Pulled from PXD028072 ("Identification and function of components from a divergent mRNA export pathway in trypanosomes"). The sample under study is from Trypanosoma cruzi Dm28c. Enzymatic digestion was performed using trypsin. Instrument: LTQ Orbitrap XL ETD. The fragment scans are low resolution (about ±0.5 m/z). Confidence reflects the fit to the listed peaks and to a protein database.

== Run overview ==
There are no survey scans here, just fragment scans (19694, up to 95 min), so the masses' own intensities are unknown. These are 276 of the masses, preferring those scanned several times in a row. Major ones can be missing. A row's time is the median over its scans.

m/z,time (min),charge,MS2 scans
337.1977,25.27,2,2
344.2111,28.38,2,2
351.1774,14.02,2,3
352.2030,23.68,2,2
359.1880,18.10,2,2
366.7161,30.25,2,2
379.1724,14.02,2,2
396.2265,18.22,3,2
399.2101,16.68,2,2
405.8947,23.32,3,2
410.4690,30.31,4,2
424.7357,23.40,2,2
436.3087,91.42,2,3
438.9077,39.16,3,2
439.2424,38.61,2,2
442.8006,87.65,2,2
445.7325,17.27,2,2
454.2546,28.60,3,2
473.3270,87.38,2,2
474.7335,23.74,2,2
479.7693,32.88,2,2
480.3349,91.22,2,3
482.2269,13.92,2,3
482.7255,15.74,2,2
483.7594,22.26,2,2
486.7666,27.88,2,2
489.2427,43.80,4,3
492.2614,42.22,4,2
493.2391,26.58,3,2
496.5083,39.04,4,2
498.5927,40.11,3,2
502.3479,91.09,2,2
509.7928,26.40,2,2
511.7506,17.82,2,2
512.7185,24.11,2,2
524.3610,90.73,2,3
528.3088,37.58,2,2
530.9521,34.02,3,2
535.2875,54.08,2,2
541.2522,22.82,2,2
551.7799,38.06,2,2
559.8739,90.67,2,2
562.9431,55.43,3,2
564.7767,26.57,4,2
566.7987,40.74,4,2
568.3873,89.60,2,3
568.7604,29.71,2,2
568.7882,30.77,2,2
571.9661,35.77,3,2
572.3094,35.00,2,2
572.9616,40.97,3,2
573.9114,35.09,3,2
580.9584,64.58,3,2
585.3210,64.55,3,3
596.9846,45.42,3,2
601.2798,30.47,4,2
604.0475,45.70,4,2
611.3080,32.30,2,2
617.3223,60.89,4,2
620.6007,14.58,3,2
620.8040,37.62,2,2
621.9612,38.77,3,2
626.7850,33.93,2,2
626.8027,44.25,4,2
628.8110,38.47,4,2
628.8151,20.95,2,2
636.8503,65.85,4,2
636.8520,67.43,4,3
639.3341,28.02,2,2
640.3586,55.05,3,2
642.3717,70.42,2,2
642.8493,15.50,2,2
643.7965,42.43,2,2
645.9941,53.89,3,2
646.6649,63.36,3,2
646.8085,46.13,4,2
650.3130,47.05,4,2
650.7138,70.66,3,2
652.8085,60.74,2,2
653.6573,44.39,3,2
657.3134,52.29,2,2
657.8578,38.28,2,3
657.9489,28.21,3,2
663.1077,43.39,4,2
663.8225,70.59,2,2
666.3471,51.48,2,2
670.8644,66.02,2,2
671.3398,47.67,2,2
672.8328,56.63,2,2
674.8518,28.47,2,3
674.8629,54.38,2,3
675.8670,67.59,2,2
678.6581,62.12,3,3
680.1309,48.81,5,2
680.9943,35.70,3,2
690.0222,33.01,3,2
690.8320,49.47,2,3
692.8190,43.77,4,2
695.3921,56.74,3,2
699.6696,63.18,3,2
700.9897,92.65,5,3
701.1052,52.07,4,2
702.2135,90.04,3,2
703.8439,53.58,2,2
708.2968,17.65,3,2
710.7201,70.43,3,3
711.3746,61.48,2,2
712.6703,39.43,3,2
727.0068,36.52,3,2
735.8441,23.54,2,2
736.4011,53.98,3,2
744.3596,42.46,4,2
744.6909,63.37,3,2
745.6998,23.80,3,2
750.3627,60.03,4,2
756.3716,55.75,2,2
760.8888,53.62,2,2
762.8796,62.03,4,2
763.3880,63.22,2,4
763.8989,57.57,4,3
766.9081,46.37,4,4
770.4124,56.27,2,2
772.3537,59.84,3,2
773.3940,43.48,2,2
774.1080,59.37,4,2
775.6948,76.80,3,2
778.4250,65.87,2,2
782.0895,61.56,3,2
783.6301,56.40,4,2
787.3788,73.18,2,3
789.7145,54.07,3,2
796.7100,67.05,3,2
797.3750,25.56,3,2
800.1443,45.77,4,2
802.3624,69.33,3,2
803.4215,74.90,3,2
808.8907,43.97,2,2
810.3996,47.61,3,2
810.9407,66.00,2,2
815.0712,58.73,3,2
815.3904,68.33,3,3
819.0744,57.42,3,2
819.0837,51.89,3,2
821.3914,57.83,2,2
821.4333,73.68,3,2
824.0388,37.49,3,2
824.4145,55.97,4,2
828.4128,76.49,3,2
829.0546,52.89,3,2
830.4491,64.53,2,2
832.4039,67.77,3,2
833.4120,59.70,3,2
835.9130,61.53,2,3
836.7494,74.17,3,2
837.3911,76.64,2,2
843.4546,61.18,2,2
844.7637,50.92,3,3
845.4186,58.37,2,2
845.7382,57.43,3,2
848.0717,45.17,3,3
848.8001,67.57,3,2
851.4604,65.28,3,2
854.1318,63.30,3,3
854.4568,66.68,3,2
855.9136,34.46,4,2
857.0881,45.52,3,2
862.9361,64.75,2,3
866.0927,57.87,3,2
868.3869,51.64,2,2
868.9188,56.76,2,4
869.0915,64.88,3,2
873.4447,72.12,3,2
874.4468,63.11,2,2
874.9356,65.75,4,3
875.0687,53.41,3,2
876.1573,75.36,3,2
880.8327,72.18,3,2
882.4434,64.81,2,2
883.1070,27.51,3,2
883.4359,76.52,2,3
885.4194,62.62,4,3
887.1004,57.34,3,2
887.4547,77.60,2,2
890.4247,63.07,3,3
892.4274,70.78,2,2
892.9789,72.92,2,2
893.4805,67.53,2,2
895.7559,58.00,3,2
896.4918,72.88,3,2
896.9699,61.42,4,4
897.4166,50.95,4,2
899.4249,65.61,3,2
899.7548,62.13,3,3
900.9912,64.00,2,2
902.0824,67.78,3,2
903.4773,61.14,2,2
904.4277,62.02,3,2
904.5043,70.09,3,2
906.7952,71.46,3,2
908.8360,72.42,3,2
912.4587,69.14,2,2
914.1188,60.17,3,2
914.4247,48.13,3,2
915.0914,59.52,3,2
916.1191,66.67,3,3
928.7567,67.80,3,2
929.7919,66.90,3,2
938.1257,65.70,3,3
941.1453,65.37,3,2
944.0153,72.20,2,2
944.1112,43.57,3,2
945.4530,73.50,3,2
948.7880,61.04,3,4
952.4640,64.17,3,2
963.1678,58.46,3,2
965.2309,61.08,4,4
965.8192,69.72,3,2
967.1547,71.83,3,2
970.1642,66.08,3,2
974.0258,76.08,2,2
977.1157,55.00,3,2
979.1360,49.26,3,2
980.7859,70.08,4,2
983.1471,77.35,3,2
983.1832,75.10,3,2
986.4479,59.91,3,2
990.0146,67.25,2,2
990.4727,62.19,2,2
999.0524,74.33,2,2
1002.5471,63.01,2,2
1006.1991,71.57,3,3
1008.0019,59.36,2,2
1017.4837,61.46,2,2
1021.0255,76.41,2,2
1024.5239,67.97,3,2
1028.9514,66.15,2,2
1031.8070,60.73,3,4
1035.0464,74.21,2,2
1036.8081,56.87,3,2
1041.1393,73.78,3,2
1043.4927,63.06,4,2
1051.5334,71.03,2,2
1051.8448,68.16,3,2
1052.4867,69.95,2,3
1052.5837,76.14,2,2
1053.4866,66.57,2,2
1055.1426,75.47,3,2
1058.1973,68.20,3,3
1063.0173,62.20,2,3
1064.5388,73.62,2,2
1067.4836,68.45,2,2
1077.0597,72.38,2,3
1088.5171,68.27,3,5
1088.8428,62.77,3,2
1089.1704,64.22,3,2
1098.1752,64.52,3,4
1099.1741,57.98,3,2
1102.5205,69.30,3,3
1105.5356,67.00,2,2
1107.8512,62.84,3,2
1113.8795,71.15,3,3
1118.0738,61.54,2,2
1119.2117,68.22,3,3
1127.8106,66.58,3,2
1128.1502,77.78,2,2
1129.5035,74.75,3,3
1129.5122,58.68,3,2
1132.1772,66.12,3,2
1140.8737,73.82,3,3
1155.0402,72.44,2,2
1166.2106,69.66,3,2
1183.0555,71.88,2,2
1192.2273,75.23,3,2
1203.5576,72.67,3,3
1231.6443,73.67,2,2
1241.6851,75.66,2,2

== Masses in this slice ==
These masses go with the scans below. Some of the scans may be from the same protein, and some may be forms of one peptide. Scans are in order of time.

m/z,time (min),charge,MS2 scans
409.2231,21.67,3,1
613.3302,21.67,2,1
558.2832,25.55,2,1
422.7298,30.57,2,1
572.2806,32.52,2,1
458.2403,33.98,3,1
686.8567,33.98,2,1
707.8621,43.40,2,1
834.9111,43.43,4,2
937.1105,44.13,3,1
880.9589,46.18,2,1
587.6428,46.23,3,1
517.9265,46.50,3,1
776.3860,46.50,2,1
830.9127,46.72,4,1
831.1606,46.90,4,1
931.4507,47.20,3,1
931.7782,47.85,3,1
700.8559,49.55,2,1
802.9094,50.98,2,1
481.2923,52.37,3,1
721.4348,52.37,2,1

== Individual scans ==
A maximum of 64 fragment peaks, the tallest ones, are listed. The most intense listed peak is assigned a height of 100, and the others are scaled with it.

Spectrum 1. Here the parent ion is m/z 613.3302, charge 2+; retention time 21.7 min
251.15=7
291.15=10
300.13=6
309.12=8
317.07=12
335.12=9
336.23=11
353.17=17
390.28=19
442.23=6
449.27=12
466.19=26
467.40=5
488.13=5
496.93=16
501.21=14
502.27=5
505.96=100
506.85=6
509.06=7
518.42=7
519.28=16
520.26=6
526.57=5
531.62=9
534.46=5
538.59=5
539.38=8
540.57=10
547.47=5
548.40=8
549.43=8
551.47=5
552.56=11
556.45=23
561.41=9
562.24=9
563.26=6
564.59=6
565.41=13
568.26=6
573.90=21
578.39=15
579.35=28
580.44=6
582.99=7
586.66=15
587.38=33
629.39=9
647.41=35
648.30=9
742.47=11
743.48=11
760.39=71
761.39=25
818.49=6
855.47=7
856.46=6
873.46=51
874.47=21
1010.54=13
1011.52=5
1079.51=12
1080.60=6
Peaks accounted for: {"b3-H2O": 335.12, "b3-NH3": 336.23, "b3": 353.17, "y3": 390.28, "b4-NH3": 449.27, "b4": 466.19, "y8-H2O++": 496.93, "y4-H2O": 501.21, "y8++": 505.96, "y4": 519.28, "y4 iso1": 520.26, "y9++": 556.45, "b5-NH3": 562.24, "b5": 579.35, "b5 iso1": 580.44, "y5": 647.41, "y5 iso1": 648.30, "y6": 760.39, "y6 iso1": 761.39, "b7-H2O": 818.49, "y7-H2O": 855.47, "y7": 873.46, "y7 iso1": 874.47, "y8": 1010.54, "y8 iso1": 1011.52, "b9": 1079.51, "b9 iso1": 1080.60}
Best match: NTHLLKENEK - high, 99%
From: C2 domain-containing protein (TCDM_11424, V5B4V3)

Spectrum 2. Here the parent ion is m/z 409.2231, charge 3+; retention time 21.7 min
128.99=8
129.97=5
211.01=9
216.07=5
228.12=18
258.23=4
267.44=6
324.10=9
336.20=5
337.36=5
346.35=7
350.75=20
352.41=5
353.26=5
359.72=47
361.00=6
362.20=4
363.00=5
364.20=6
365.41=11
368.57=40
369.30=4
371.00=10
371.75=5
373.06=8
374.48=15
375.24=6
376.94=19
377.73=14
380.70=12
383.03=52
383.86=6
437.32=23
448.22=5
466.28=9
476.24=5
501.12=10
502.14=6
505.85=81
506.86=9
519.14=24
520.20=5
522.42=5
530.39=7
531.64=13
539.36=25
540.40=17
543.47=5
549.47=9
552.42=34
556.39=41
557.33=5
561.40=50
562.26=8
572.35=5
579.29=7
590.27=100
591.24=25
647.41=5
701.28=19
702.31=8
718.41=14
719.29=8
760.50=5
The same neutral mass as scan 1, in a different charge state and at about the same time. Shared peaks include that scan's b4, b5, y4, y5, y6, y8++ and y9++.
Peaks accounted for: {"b2": 216.07, "y2-H2O": 258.23, "y5++": 324.10, "y6++": 380.70, "y7++": 437.32, "b4-H2O": 448.22, "b4": 466.28, "y8++": 505.85, "y4": 519.14, "y4 iso1": 520.20, "y9++": 556.39, "b5": 579.29, "y5": 647.41, "y6": 760.50}
Best match: NTHLLKENEK - high, 99%
From: C2 domain-containing protein (TCDM_11424, V5B4V3)

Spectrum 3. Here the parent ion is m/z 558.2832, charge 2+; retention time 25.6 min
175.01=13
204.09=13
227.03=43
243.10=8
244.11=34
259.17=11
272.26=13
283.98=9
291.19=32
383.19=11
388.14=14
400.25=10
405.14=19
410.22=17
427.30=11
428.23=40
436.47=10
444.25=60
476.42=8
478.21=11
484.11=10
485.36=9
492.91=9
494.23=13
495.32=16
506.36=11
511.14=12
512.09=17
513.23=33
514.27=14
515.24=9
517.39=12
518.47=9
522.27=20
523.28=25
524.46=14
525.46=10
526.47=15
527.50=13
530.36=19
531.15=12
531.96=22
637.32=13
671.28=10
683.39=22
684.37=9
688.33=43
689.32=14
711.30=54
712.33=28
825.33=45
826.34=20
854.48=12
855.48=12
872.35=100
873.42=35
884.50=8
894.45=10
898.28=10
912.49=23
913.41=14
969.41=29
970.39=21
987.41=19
Peaks accounted for: {"y2": 204.09, "b2-NH3": 227.03, "b2": 244.11, "y3": 291.19, "y4-NH3 or y7++": 388.14, "a4": 400.25, "y4": 405.14, "b4-H2O": 410.22, "b4": 428.23, "y6-NH3": 671.28, "y6": 688.33, "y6 iso1": 689.32, "b6": 711.30, "b6 iso1": 712.33, "b7": 825.33, "b7 iso1": 826.34, "y8": 872.35, "y8 iso1": 873.42, "b8-H2O": 894.45, "b8": 912.49, "b8 iso1": 913.41, "b9": 969.41, "b9 iso1": 970.39}
Best match: SRPSPWNSGK - high, 99%
From: C2 domain-containing protein (TCDM_11424, V5B4V3)

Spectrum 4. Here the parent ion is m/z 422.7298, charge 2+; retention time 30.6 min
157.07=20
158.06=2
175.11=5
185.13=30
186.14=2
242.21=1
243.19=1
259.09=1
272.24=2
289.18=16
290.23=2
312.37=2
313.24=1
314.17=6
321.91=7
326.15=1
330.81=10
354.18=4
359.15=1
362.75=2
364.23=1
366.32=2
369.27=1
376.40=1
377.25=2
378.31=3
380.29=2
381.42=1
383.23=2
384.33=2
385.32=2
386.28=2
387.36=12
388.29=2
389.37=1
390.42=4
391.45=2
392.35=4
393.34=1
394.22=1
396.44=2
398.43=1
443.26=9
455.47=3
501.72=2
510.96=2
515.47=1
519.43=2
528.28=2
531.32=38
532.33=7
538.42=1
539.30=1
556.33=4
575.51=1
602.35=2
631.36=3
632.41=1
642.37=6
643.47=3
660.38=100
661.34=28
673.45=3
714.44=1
Peaks accounted for: {"a2 or y1-H2O": 157.07, "y1": 175.11, "b2": 185.13, "y2": 289.18, "b3": 314.17, "y5++": 330.81, "y3-H2O": 384.33, "y3-NH3": 385.32, "y6++": 387.36, "b4": 443.26, "a5": 528.28, "y4": 531.32, "y4 iso1": 532.33, "b5": 556.33, "y5": 660.38, "y5 iso1": 661.34}
Best match: ALEEINR - high, 99%
From: C2 domain-containing protein (TCDM_11424, V5B4V3)

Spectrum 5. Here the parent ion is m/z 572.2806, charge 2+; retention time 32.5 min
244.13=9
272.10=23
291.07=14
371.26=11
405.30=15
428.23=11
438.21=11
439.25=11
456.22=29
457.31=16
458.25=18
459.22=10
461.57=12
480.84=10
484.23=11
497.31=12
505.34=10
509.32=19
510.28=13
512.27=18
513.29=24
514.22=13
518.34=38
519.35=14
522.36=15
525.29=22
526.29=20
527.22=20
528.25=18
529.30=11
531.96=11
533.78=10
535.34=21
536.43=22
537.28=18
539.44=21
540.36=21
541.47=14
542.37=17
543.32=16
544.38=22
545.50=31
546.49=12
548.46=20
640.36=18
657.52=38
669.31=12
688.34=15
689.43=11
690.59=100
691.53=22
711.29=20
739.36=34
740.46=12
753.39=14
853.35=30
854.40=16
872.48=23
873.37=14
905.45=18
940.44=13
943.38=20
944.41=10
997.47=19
Against scan 3, this peptide measures about 27.99 Da heavier. Recurring here: scan 3's y3, y4, y6 and y8. Shifted by that mass: that scan's b2 to 272.10, b4 to 456.22, b6 to 739.36, b7 to 853.35, b8 to 940.44.
Peaks accounted for: {"a2": 244.13, "b2": 272.10, "y3": 291.07, "y4": 405.30, "a4": 428.23, "b4-H2O": 438.21, "b4": 456.22, "b5-H2O": 535.34, "y6": 688.34, "b6": 739.36, "b6 iso1": 740.46, "b7": 853.35, "y8": 872.48, "y8 iso1": 873.37, "b8": 940.44, "b9": 997.47}
Best match: S[+27.9949]RPSPWNSGK - low, 55%; or [+27.9949]-SRPSPWNSGK - very low, 30%; or another sequence or form - very low, 15%
The site of the modification is ambiguous.
From: C2 domain-containing protein (TCDM_11424, V5B4V3)

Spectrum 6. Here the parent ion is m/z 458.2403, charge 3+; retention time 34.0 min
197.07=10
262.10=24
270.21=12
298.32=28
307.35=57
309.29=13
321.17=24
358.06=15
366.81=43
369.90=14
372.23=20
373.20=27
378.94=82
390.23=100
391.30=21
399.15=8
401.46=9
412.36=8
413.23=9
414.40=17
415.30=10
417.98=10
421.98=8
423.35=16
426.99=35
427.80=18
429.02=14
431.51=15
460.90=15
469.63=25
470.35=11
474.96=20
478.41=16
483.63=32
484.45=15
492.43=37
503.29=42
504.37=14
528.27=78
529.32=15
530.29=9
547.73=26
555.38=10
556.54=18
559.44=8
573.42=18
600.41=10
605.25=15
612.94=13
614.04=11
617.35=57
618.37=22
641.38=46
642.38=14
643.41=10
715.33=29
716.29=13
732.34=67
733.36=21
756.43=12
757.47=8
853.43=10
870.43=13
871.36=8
Peaks accounted for: {"y2": 262.10, "b2": 270.21, "y5++": 309.29, "b5++": 321.17, "y6++": 366.81, "y3-H2O": 372.23, "y3-NH3": 373.20, "b6++": 378.94, "y3": 390.23, "y3 iso1": 391.30, "b3": 399.15, "y7++": 423.35, "b8++": 492.43, "y4": 503.29, "y4 iso1": 504.37, "b4": 528.27, "b4 iso1": 529.32, "b9++": 556.54, "y5": 617.35, "y5 iso1": 618.37, "b5": 641.38, "b5 iso1": 642.38, "y6": 732.34, "y6 iso1": 733.36, "b6": 756.43, "b6 iso1": 757.47, "b7": 870.43, "b7 iso1": 871.36}
Best match: LREEIDNLQDK - high, 99%
From: C2 domain-containing protein (TCDM_11424, V5B4V3)

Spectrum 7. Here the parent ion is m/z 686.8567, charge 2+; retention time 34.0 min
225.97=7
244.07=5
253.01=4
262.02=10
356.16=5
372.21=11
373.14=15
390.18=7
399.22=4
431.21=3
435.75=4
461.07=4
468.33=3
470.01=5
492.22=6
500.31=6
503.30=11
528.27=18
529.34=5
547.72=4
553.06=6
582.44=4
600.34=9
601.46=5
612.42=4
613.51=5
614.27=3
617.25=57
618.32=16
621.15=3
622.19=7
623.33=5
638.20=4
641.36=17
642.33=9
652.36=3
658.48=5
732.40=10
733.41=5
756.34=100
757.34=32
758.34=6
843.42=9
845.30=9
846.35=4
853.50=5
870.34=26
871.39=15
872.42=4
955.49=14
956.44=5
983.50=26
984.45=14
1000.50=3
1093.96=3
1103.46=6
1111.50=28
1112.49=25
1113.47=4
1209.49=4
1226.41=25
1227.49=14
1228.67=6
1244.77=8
The same neutral mass as scan 6, at another charge and at about the same time. Recurring here: scan 6's b5, b6, b7, y2, y3, y4, y5 and y6.
Peaks accounted for: {"y2-H2O": 244.07, "b2-NH3": 253.01, "y2": 262.02, "y3-H2O": 372.21, "y3-NH3": 373.14, "y3": 390.18, "b3": 399.22, "a4": 500.31, "y4": 503.30, "b4": 528.27, "b4 iso1": 529.34, "y5-NH3": 600.34, "y5": 617.25, "y5 iso1": 618.32, "b5": 641.36, "b5 iso1": 642.33, "y6": 732.40, "y6 iso1": 733.41, "b6": 756.34, "b6 iso1": 757.34, "y7": 845.30, "y7 iso1": 846.35, "b7-NH3": 853.50, "b7": 870.34, "b7 iso1": 871.39, "a8": 955.49, "b8": 983.50, "b8 iso1": 984.45, "y9": 1103.46, "b9": 1111.50, "b9 iso1": 1112.49, "b10-NH3": 1209.49, "b10": 1226.41, "b10 iso1": 1227.49}
Best match: LREEIDNLQDK - high, 99%
From: C2 domain-containing protein (TCDM_11424, V5B4V3)

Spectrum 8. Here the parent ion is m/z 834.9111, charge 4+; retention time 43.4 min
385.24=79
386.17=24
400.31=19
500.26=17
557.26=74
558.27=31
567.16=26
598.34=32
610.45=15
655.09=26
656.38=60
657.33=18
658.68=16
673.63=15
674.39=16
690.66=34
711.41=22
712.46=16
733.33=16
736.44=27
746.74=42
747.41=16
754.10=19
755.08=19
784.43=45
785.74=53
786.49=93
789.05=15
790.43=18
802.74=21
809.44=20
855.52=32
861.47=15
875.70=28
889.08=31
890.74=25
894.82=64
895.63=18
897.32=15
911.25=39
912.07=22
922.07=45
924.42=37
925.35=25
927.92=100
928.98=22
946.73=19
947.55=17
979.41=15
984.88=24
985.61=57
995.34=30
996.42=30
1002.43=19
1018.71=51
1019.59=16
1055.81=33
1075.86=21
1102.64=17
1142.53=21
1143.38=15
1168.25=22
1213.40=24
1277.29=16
Peaks accounted for: {"y3": 385.24, "y3 iso1": 386.17, "y4": 500.26, "y5": 557.26, "y5 iso1": 558.27, "b11++": 598.34, "b12++": 655.09, "y6": 656.38, "y6 iso1": 657.33, "b13++": 690.66, "y7": 784.43, "y8": 855.52, "b16++": 875.70, "y24+++": 889.08, "b25+++": 894.82, "b17++": 911.25, "y9": 1002.43, "b19++": 1018.71, "y29+++": 1055.81, "b20++": 1075.86, "b22++": 1168.25, "b24++": 1277.29}
Best match: TADLKGSHEQQIALQEASQNGQM[+15.9949]AQVGDPLR - high, 98%
From: C2 domain-containing protein (TCDM_11424, V5B4V3)

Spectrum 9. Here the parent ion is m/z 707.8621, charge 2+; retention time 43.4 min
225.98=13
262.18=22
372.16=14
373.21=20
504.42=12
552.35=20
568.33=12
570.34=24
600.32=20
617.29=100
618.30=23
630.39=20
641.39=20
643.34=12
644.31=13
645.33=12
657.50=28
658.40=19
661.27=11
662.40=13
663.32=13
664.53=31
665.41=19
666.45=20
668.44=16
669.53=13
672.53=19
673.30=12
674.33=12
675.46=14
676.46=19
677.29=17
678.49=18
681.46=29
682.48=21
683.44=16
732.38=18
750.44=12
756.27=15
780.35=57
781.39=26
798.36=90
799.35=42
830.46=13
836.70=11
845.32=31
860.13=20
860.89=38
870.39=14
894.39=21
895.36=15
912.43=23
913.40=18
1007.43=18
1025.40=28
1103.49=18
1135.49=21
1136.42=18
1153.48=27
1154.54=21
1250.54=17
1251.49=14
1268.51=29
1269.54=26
Against scan 6, the neutral mass is about 42.01 Da heavier. The peaks in common include scan 6's y2, y5 and y6. Moved by the same mass: scan 6's b4 to 570.34, b6 to 798.36, b7 to 912.43.
Peaks accounted for: {"y2": 262.18, "y3-H2O": 372.16, "y3-NH3": 373.21, "b4-H2O or y9++": 552.35, "b4": 570.34, "y5": 617.29, "y5 iso1": 618.30, "y10++": 630.39, "y6": 732.38, "b6-H2O": 780.35, "b6-H2O iso1": 781.39, "b6": 798.36, "b6 iso1": 799.35, "y7": 845.32, "b7-H2O": 894.39, "b7": 912.43, "b8-H2O": 1007.43, "b8": 1025.40, "y9": 1103.49, "b9-H2O": 1135.49, "b9-H2O iso1": 1136.42, "b9": 1153.48, "b9 iso1": 1154.54, "b10-H2O": 1250.54, "b10-H2O iso1": 1251.49, "b10": 1268.51, "b10 iso1": 1269.54}
Best match: [+42.0106]-LREEIDNLQDK - fairly high, 85%; or another sequence or form - very low, 15%
From: C2 domain-containing protein (TCDM_11424, V5B4V3)

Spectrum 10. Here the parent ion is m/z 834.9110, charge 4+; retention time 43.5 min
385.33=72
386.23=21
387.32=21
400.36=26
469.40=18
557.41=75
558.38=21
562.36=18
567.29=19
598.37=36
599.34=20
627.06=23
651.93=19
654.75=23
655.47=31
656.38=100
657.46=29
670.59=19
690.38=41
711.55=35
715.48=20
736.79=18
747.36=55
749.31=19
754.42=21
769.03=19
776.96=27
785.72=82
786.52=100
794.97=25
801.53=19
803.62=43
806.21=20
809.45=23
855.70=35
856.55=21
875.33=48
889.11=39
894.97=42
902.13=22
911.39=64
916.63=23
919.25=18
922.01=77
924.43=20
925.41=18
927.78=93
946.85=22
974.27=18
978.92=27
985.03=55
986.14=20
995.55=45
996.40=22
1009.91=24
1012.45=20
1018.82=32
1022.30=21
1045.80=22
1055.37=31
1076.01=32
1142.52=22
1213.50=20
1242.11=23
The same precursor as scan 8 and at about the same time. Shared peaks include that scan's b17++, b19++, b20++, y3, y5, y6, y8 and y24+++.
Peaks accounted for: {"y3": 385.33, "y3 iso1": 386.23, "y5": 557.41, "y5 iso1": 558.38, "b11++": 598.37, "y6": 656.38, "y6 iso1": 657.46, "b13++": 690.38, "y13++": 715.48, "b14++": 747.36, "y8": 855.70, "y8 iso1": 856.55, "b16++": 875.33, "y24+++": 889.11, "b17-H2O++": 902.13, "b17++": 911.39, "b26+++": 927.78, "b27+++": 946.85, "b28+++": 985.03, "b19++": 1018.82, "b20++": 1076.01}
Best match: TADLKGSHEQQIALQEASQNGQM[+15.9949]AQVGDPLR - high, 99%
From: C2 domain-containing protein (TCDM_11424, V5B4V3)

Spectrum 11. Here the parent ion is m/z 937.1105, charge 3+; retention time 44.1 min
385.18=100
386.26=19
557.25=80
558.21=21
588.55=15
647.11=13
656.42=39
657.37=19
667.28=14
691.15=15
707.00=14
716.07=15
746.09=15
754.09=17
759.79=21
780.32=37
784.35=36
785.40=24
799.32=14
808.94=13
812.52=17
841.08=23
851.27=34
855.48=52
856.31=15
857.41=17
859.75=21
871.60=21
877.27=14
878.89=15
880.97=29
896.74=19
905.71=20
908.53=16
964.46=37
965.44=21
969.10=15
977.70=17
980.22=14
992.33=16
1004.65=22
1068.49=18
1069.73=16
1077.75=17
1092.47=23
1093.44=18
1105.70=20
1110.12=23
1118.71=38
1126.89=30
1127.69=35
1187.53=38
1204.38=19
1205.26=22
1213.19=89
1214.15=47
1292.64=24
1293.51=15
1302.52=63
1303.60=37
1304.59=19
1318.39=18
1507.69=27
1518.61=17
Compared with scan 10, this peptide measures about 527.31 Da lighter. The peaks in common include scan 10's y3, y5, y6 and y8.
Peaks accounted for: {"y3": 385.18, "y3 iso1": 386.26, "y5": 557.25, "y5 iso1": 558.21, "y6": 656.42, "y6 iso1": 657.37, "b6": 667.28, "y13++": 716.07, "y14++": 759.79, "b7": 780.32, "y7": 784.35, "b8": 851.27, "y8": 855.48, "y8 iso1": 856.31, "y16++": 859.75, "b9": 964.46, "b9 iso1": 965.44, "b18-H2O++": 969.10, "y18++": 980.22, "b19-H2O++": 1004.65, "b20-H2O++": 1068.49, "b20++": 1077.75, "b10": 1092.47, "b10 iso1": 1093.44, "b21++": 1126.89, "y11": 1187.53, "b23++": 1213.19, "b12": 1292.64, "b12 iso1": 1293.51, "y12": 1302.52, "y12 iso1": 1303.60, "b25++": 1318.39, "b14": 1507.69}
Best match: GSHEQQIALQEASQN[+0.9840]GQM[+15.9949]AQVGDPLR - fairly high, 95%
From: C2 domain-containing protein (TCDM_11424, V5B4V3)

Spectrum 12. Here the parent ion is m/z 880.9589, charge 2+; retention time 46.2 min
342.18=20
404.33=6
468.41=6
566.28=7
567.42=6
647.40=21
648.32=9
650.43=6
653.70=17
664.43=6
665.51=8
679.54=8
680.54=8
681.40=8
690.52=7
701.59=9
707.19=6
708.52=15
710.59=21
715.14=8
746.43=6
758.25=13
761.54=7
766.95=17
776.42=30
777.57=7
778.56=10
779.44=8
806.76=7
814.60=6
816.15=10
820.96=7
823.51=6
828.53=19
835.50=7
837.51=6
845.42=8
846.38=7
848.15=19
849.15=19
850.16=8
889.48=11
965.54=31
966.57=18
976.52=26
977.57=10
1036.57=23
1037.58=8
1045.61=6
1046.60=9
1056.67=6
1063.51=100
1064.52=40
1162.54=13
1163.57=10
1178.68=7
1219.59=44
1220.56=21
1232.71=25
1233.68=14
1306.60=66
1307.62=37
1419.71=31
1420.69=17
Peaks accounted for: {"b3": 342.18, "y3": 404.33, "y5": 647.40, "y5 iso1": 648.32, "b7-NH3": 681.40, "y13++": 710.59, "y14++": 766.95, "y6": 776.42, "y6 iso1": 777.57, "y7": 889.48, "y8": 976.52, "y8 iso1": 977.57, "y9-H2O": 1045.61, "y9": 1063.51, "y9 iso1": 1064.52, "y10": 1162.54, "y10 iso1": 1163.57, "y11": 1219.59, "y11 iso1": 1220.56, "y12": 1306.60, "y12 iso1": 1307.62, "y13": 1419.71, "y13 iso1": 1420.69}
Best match: NNILSGVSSIENETKR - high, 99%
From: C2 domain-containing protein (TCDM_11424, V5B4V3)

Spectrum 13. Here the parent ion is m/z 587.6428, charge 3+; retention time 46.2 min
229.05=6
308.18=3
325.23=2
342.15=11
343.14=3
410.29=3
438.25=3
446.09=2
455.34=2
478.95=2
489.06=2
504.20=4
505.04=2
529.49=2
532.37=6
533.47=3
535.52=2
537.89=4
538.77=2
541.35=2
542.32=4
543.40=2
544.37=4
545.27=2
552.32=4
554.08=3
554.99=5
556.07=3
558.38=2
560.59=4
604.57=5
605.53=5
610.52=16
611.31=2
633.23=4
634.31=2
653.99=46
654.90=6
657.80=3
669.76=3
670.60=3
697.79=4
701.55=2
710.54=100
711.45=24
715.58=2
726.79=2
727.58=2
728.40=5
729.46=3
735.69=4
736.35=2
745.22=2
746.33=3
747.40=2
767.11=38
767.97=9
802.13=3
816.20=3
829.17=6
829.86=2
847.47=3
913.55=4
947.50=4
Same neutral mass as scan 12, at another charge and at about the same time. Shared peaks include scan 12's b3, y13++ and y14++.
Peaks accounted for: {"b2": 229.05, "b3": 342.15, "y9++": 532.37, "b5": 542.32, "y11++": 610.52, "y12++": 653.99, "y13++": 710.54, "y14++": 767.11}
Best match: NNILSGVSSIENETKR - fairly high, 90%
From: C2 domain-containing protein (TCDM_11424, V5B4V3)

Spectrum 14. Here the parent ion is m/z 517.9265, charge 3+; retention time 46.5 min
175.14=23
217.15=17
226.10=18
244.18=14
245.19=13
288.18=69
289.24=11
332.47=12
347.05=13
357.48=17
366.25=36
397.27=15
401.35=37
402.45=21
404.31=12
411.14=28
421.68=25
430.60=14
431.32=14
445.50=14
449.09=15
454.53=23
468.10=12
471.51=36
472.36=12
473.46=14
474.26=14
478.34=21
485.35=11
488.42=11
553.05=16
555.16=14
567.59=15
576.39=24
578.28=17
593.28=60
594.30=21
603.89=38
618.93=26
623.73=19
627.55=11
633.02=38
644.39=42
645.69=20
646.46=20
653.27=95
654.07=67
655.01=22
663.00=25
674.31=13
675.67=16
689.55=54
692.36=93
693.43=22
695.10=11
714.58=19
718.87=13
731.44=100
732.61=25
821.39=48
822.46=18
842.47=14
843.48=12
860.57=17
Peaks accounted for: {"y1": 175.14, "b2-H2O": 226.10, "b2": 244.18, "y2": 288.18, "y6++": 366.25, "y3": 401.35, "b7++": 411.14, "b4": 478.34, "b10++": 576.39, "b5": 593.28, "b5 iso1": 594.30, "b11++": 633.02, "y5": 644.39, "b6-H2O": 674.31, "b12++": 689.55, "b6": 692.36, "b6 iso1": 693.43, "y12++": 718.87, "y6": 731.44, "y6 iso1": 732.61, "b7": 821.39, "b7 iso1": 822.46}
Best match: DKFSDVESENILR - high, 99%
From: C2 domain-containing protein (TCDM_11424, V5B4V3)

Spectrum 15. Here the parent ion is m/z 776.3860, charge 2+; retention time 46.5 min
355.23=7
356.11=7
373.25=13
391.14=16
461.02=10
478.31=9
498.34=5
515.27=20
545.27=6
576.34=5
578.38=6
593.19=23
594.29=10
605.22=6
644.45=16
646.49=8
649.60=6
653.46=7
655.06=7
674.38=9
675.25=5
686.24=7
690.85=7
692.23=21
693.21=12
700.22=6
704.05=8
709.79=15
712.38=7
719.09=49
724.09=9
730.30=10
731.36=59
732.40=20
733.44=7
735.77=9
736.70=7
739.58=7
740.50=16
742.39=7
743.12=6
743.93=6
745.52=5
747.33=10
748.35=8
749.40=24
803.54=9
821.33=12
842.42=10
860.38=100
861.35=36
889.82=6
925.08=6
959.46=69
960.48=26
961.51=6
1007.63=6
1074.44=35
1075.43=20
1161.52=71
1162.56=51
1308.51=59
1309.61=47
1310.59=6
Same neutral mass as scan 14, in a different charge state and at about the same time. Recurring here: that scan's b4, b5, b6, b7, y5, y6 and y12++.
Peaks accounted for: {"b3-H2O": 373.25, "b3": 391.14, "b4-NH3": 461.02, "b4": 478.31, "y4-NH3": 498.34, "y4": 515.27, "b5": 593.19, "b5 iso1": 594.29, "y5": 644.45, "b6": 692.23, "b6 iso1": 693.21, "y12-H2O++": 709.79, "y12++": 719.09, "y6": 731.36, "y6 iso1": 732.40, "b7": 821.33, "y7-H2O": 842.42, "y7": 860.38, "y7 iso1": 861.35, "y8": 959.46, "y8 iso1": 960.48, "y9": 1074.44, "y9 iso1": 1075.43, "y10": 1161.52, "y10 iso1": 1162.56, "y11": 1308.51, "y11 iso1": 1309.61}
Best match: DKFSDVESENILR - high, 99%
From: C2 domain-containing protein (TCDM_11424, V5B4V3)

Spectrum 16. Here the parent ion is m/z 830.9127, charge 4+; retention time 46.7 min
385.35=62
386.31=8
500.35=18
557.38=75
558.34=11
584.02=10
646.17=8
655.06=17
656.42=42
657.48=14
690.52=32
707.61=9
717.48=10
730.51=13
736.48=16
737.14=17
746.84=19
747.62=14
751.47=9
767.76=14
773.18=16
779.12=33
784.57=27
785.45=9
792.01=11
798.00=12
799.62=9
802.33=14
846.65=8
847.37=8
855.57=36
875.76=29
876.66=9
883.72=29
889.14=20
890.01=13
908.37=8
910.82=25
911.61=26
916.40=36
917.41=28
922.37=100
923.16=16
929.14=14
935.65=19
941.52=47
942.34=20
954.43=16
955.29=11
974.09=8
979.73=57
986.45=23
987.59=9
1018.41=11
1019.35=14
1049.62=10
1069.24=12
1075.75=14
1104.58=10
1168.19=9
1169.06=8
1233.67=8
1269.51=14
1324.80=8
Relative to scan 10, the neutral mass is about 15.99 Da lighter. Recurring here: scan 10's b13++, b16++, b20++, y3, y5, y6 and y8. Shifted by that mass, divided by the ion's charge: that scan's b26+++ to 922.37, b27+++ to 941.52, b28+++ to 979.73, y13++ to 707.61.
Peaks accounted for: {"y3": 385.35, "y3 iso1": 386.31, "y4": 500.35, "y5": 557.38, "y5 iso1": 558.34, "b12++": 655.06, "y6": 656.42, "y6 iso1": 657.48, "b13++": 690.52, "y13++": 707.61, "b22+++": 779.12, "y7": 784.57, "y7 iso1": 785.45, "y8": 855.57, "b16++": 875.76, "b26+++": 922.37, "b27+++": 941.52, "b28+++": 979.73, "y9": 986.45, "y9 iso1": 987.59, "b20++": 1075.75, "b22++": 1168.19, "b23++": 1233.67, "b24++": 1269.51}
Best match: TADLKGSHEQQIALQEASQNGQMAQVGDPLR - high, 99%
From: C2 domain-containing protein (TCDM_11424, V5B4V3)

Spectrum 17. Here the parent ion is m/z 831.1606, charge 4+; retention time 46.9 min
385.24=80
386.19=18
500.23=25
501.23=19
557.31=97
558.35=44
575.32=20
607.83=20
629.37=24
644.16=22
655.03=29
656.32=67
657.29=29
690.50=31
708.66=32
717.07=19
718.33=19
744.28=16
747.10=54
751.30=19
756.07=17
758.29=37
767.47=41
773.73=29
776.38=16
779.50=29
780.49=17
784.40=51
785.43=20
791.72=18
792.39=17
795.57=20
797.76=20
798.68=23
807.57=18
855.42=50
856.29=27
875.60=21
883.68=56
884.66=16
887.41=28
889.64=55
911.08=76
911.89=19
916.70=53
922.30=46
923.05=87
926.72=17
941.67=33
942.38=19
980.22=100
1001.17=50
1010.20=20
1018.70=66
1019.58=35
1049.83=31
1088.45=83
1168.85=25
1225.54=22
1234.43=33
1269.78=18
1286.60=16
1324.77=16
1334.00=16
Relative to scan 16, this peptide measures about 0.99 Da heavier. Recurring here: that scan's b24++, b27+++, y3, y4, y5, y6, y7 and y8.
Peaks accounted for: {"y3": 385.24, "y3 iso1": 386.19, "y4": 500.23, "y5": 557.31, "y5 iso1": 558.35, "b17+++": 607.83, "b12++": 655.03, "y6": 656.32, "y6 iso1": 657.29, "b13++": 690.50, "b14++": 747.10, "y14++": 751.30, "b22+++": 779.50, "y7": 784.40, "y7 iso1": 785.43, "b8-H2O": 792.39, "y8": 855.42, "y8 iso1": 856.29, "b16++": 875.60, "b25+++": 889.64, "b17++": 911.08, "b27+++": 941.67, "b19++": 1018.70, "b22++": 1168.85, "b23-NH3++ or b23-H2O++": 1225.54, "b23++": 1234.43, "b24++": 1269.78, "y12": 1286.60, "b25++": 1334.00}
Best match: TADLKGSHEQQIALQEASQN[+0.9840]GQMAQVGDPLR - fairly high, 85%; or TADLKGSHEQQIALQEASQNGQ[+0.9840]MAQVGDPLR - very low, 10%
The site of the modification is ambiguous.
From: C2 domain-containing protein (TCDM_11424, V5B4V3)

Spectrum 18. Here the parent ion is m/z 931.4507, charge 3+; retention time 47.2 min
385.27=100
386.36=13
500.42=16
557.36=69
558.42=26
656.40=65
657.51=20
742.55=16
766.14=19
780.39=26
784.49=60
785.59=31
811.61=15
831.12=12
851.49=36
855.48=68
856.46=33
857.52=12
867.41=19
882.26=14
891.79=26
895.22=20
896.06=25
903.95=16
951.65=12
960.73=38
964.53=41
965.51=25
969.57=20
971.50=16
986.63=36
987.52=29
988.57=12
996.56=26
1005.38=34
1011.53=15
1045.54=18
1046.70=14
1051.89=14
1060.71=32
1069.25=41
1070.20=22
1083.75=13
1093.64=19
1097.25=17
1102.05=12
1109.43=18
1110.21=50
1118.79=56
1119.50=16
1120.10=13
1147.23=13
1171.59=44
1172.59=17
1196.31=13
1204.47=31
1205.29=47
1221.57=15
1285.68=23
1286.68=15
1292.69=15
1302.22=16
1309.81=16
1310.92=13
Relative to scan 16, the neutral mass is about 528.29 Da lighter. Shared peaks include that scan's y3, y4, y5, y6, y7, y8 and y9. Shifted by that mass, divided by the ion's charge: scan 16's b20++ to 811.61 (b15++ here), b22++ to 903.95 (b17++ here), b23++ to 969.57 (b18++ here), b24++ to 1005.38 (b19++ here).
Peaks accounted for: {"y3": 385.27, "y3 iso1": 386.36, "y4": 500.42, "y5": 557.36, "y5 iso1": 558.42, "y6": 656.40, "y6 iso1": 657.51, "b7": 780.39, "y7": 784.49, "y7 iso1": 785.59, "b15++": 811.61, "b16-H2O++": 831.12, "y8": 855.48, "y8 iso1": 856.46, "b17++": 903.95, "b9": 964.53, "b9 iso1": 965.51, "b18++": 969.57, "y18++": 971.50, "y9": 986.63, "b19++": 1005.38, "b20++": 1069.25, "b21++": 1118.79, "b22++": 1147.23, "y11": 1171.59, "y11 iso1": 1172.59, "b23++": 1204.47, "b11": 1221.57, "y12": 1285.68, "y12 iso1": 1286.68, "b12": 1292.69, "b25++": 1309.81}
Best match: GSHEQQIALQEASQNGQMAQVGDPLR - high, 99%
From: C2 domain-containing protein (TCDM_11424, V5B4V3)

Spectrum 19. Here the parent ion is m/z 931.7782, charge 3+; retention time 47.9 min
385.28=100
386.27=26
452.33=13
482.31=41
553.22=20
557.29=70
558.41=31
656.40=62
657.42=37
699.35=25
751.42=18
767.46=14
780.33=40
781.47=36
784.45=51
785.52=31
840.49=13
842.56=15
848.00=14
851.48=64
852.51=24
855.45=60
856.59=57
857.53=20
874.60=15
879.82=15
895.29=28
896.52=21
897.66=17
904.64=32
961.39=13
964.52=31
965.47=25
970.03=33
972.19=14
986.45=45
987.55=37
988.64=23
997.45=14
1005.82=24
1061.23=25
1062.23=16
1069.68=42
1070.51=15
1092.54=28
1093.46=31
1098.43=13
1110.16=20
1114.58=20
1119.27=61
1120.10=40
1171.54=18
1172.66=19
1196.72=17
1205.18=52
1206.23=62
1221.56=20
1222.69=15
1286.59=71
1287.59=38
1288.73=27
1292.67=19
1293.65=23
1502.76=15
Against scan 18, the neutral mass is about 0.98 Da heavier. The peaks in common include scan 18's b21++, y3, y5, y6, y7, y8, y9 and y11.
Peaks accounted for: {"y3": 385.28, "y3 iso1": 386.27, "y5": 557.29, "y5 iso1": 558.41, "y6": 656.40, "y14++": 751.42, "y7-NH3": 767.46, "b7": 780.33, "y7": 784.45, "y7 iso1": 785.52, "b16++": 840.49, "y16-H2O++": 842.56, "y16++ or b8": 851.48, "y8": 855.45, "b17++": 904.64, "b18-NH3++ or b18-H2O++": 961.39, "b9": 964.52, "b18++": 970.03, "y18++": 972.19, "y9": 986.45, "b19++": 1005.82, "b20++": 1069.68, "b10": 1092.54, "b21-H2O++": 1110.16, "y10": 1114.58, "b21++": 1119.27, "y11": 1171.54, "b23++": 1205.18, "b11": 1221.56, "b11 iso1": 1222.69, "y12": 1286.59, "y12 iso1": 1287.59, "b12": 1292.67}
Best match: GSHEQQIALQEASQN[+0.9840]GQMAQVGDPLR - fairly high, 90%
From: C2 domain-containing protein (TCDM_11424, V5B4V3)

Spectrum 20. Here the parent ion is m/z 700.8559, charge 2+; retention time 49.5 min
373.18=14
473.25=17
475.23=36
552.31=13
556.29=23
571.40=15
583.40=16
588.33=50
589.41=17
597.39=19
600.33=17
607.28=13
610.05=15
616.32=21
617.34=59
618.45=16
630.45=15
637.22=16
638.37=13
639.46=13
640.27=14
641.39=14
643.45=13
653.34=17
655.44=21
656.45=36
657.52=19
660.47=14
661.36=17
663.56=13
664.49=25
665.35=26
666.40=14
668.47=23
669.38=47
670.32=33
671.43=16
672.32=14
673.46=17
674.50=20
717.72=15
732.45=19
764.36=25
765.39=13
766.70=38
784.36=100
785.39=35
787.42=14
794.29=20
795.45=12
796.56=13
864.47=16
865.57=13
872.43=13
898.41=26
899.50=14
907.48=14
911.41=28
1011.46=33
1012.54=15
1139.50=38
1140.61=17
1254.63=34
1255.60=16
Relative to scan 6, the neutral mass is about 28.00 Da heavier. Recurring here: scan 6's y5 and y6. Shifted by that mass: that scan's b4 to 556.29, b5 to 669.38, b6 to 784.36, b7 to 898.41.
Peaks accounted for: {"y3-NH3": 373.18, "y9++": 552.31, "b4": 556.29, "y5-NH3": 600.33, "y5": 617.34, "y5 iso1": 618.45, "y10++": 630.45, "b5": 669.38, "y6": 732.45, "b6": 784.36, "b6 iso1": 785.39, "b7": 898.41, "b7 iso1": 899.50, "b8": 1011.46, "b8 iso1": 1012.54, "b9": 1139.50, "b9 iso1": 1140.61, "b10": 1254.63, "b10 iso1": 1255.60}
Best match: [+27.9949]-LREEIDNLQDK - low, 60%; or another sequence or form - low, 40%
From: C2 domain-containing protein (TCDM_11424, V5B4V3), if the peptide is right

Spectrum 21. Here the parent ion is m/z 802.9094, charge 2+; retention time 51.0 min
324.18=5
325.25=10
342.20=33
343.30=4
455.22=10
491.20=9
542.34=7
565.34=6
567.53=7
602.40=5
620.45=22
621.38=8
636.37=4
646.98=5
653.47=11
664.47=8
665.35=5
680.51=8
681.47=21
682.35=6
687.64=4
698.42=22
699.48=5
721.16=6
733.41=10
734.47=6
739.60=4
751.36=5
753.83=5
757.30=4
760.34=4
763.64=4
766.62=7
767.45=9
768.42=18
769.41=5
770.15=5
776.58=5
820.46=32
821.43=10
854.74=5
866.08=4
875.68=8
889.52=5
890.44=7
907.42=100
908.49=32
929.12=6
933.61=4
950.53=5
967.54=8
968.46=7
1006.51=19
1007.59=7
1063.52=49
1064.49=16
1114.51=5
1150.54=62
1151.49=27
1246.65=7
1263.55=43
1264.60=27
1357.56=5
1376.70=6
Compared with scan 12, the neutral mass is about 156.10 Da lighter. Shared peaks include that scan's b3. Shifted by that mass: scan 12's y5 to 491.20 (y4 here), y6 to 620.45 (y5 here), y7 to 733.41 (y6 here), y8 to 820.46 (y7 here), y9 to 907.42 (y8 here).
Peaks accounted for: {"b3-H2O": 324.18, "b3-NH3": 325.25, "b3": 342.20, "b4": 455.22, "y4": 491.20, "b5": 542.34, "y5": 620.45, "y5 iso1": 621.38, "b7-NH3": 681.47, "b7-NH3 iso1": 682.35, "b7": 698.42, "b7 iso1": 699.48, "y6": 733.41, "y6 iso1": 734.47, "b8-H2O": 767.45, "b8-NH3": 768.42, "b8-NH3 iso1": 769.41, "y7": 820.46, "y7 iso1": 821.43, "y8-H2O": 889.52, "y8-NH3": 890.44, "y8": 907.42, "y8 iso1": 908.49, "b10-H2O": 967.54, "y9": 1006.51, "y9 iso1": 1007.59, "y10": 1063.52, "y10 iso1": 1064.49, "b11": 1114.51, "y11": 1150.54, "y11 iso1": 1151.49, "y12-NH3": 1246.65, "y12": 1263.55, "y12 iso1": 1264.60, "b13": 1357.56, "y13": 1376.70}
Best match: NNILSGVSSIENETK - high, 99%
From: C2 domain-containing protein (TCDM_11424, V5B4V3)

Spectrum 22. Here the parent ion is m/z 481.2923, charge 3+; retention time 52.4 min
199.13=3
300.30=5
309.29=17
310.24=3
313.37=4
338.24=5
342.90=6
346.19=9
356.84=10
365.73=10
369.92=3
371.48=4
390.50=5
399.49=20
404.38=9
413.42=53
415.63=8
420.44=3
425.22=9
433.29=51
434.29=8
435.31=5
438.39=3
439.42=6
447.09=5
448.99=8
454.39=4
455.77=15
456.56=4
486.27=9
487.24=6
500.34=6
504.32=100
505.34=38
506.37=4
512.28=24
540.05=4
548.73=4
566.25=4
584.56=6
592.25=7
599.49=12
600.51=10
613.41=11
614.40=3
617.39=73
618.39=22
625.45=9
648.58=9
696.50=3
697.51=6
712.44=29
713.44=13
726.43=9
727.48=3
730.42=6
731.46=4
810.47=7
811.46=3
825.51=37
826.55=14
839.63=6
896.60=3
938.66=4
Peaks accounted for: {"y6++": 309.29, "y3": 346.19, "b6++ or y7-H2O++": 356.84, "y7++": 365.73, "b7-H2O++": 404.38, "b7++": 413.42, "y8++": 415.63, "y4": 433.29, "y4 iso1": 434.29, "y5-H2O": 486.27, "y5": 504.32, "b11++": 584.56, "b5": 613.41, "b5 iso1": 614.40, "y6": 617.39, "y6 iso1": 618.39, "b12++": 648.58, "b6": 712.44, "b6 iso1": 713.44, "y7": 730.42, "b7": 825.51, "b7 iso1": 826.55, "b8": 938.66}
Best match: IKELEVLLASAQK - high, 99%
From: C2 domain-containing protein (TCDM_11424, V5B4V3)

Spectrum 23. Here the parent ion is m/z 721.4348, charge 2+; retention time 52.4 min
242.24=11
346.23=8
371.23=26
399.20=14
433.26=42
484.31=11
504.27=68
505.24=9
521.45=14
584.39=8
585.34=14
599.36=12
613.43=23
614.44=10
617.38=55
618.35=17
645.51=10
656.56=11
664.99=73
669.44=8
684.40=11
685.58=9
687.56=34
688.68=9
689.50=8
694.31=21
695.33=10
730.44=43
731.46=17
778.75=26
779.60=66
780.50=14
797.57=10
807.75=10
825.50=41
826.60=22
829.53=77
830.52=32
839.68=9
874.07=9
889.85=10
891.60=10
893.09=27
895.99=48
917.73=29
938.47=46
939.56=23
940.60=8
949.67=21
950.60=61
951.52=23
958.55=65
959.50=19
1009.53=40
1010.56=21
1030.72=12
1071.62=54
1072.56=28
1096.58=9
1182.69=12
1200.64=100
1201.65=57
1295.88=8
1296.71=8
The same neutral mass as scan 22, in a different charge state and at about the same time. Recurring here: that scan's b7, b8, b11++, y3, y4, y5, y6 and y7.
Peaks accounted for: {"b2": 242.24, "y3": 346.23, "b3": 371.23, "y4": 433.26, "b4": 484.31, "y5": 504.27, "y5 iso1": 505.24, "b11++": 584.39, "a5": 585.34, "y6-H2O": 599.36, "b5": 613.43, "b5 iso1": 614.44, "y6": 617.38, "y6 iso1": 618.35, "y12++": 664.99, "a6": 684.40, "b6-H2O": 694.31, "b6-H2O iso1": 695.33, "y7": 730.44, "y7 iso1": 731.46, "b7": 825.50, "b7 iso1": 826.60, "y8": 829.53, "y8 iso1": 830.52, "b8": 938.47, "b8 iso1": 939.56, "y9": 958.55, "y9 iso1": 959.50, "b9": 1009.53, "b9 iso1": 1010.56, "y10": 1071.62, "y10 iso1": 1072.56, "b10": 1096.58, "y11-H2O": 1182.69, "y11": 1200.64, "y11 iso1": 1201.65, "b12": 1295.88, "b12 iso1": 1296.71}
Best match: IKELEVLLASAQK - high, 99%
From: C2 domain-containing protein (TCDM_11424, V5B4V3)

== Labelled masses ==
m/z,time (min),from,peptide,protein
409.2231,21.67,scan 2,NTHLLKENEK,C2 domain-containing protein (V5B4V3)
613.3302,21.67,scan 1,NTHLLKENEK,C2 domain-containing protein (V5B4V3)
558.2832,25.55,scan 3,SRPSPWNSGK,C2 domain-containing protein (V5B4V3)
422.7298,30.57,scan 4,ALEEINR,C2 domain-containing protein (V5B4V3)
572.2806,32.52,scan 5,S[+27.9949]RPSPWNSGK (site uncertain),C2 domain-containing protein (V5B4V3)
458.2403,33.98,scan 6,LREEIDNLQDK,C2 domain-containing protein (V5B4V3)
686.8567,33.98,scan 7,LREEIDNLQDK,C2 domain-containing protein (V5B4V3)
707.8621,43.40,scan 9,[+42.0106]-LREEIDNLQDK,C2 domain-containing protein (V5B4V3)
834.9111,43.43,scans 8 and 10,TADLKGSHEQQIALQEASQNGQM[+15.9949]AQVGDPLR,C2 domain-containing protein (V5B4V3)
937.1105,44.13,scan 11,GSHEQQIALQEASQN[+0.9840]GQM[+15.9949]AQVGDPLR,C2 domain-containing protein (V5B4V3)
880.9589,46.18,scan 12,NNILSGVSSIENETKR,C2 domain-containing protein (V5B4V3)
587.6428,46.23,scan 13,NNILSGVSSIENETKR,C2 domain-containing protein (V5B4V3)
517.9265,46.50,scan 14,DKFSDVESENILR,C2 domain-containing protein (V5B4V3)
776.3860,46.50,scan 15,DKFSDVESENILR,C2 domain-containing protein (V5B4V3)
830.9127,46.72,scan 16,TADLKGSHEQQIALQEASQNGQMAQVGDPLR,C2 domain-containing protein (V5B4V3)
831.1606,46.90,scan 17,TADLKGSHEQQIALQEASQN[+0.9840]GQMAQVGDPLR (site uncertain),C2 domain-containing protein (V5B4V3)
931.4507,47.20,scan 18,GSHEQQIALQEASQNGQMAQVGDPLR,C2 domain-containing protein (V5B4V3)
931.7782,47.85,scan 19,GSHEQQIALQEASQN[+0.9840]GQMAQVGDPLR,C2 domain-containing protein (V5B4V3)
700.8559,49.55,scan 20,[+27.9949]-LREEIDNLQDK (uncertain),"C2 domain-containing protein (V5B4V3), if the peptide is right"
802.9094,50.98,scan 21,NNILSGVSSIENETK,C2 domain-containing protein (V5B4V3)
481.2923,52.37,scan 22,IKELEVLLASAQK,C2 domain-containing protein (V5B4V3)
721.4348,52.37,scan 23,IKELEVLLASAQK,C2 domain-containing protein (V5B4V3)

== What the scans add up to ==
- Scans 1, 2, 3, 4, 5, 6, 7, 8, 9, 10, 11, 12, 13, 14, 15, 16, 17, 18, 19, 21, 22 and 23: 10 peptides of C2 domain-containing protein (TCDM_11424, V5B4V3). These scans cover residues 334-340, 346-366, 381-422, 438-468 and 475-484 of its 934 residues. Scan 20 may belong here too.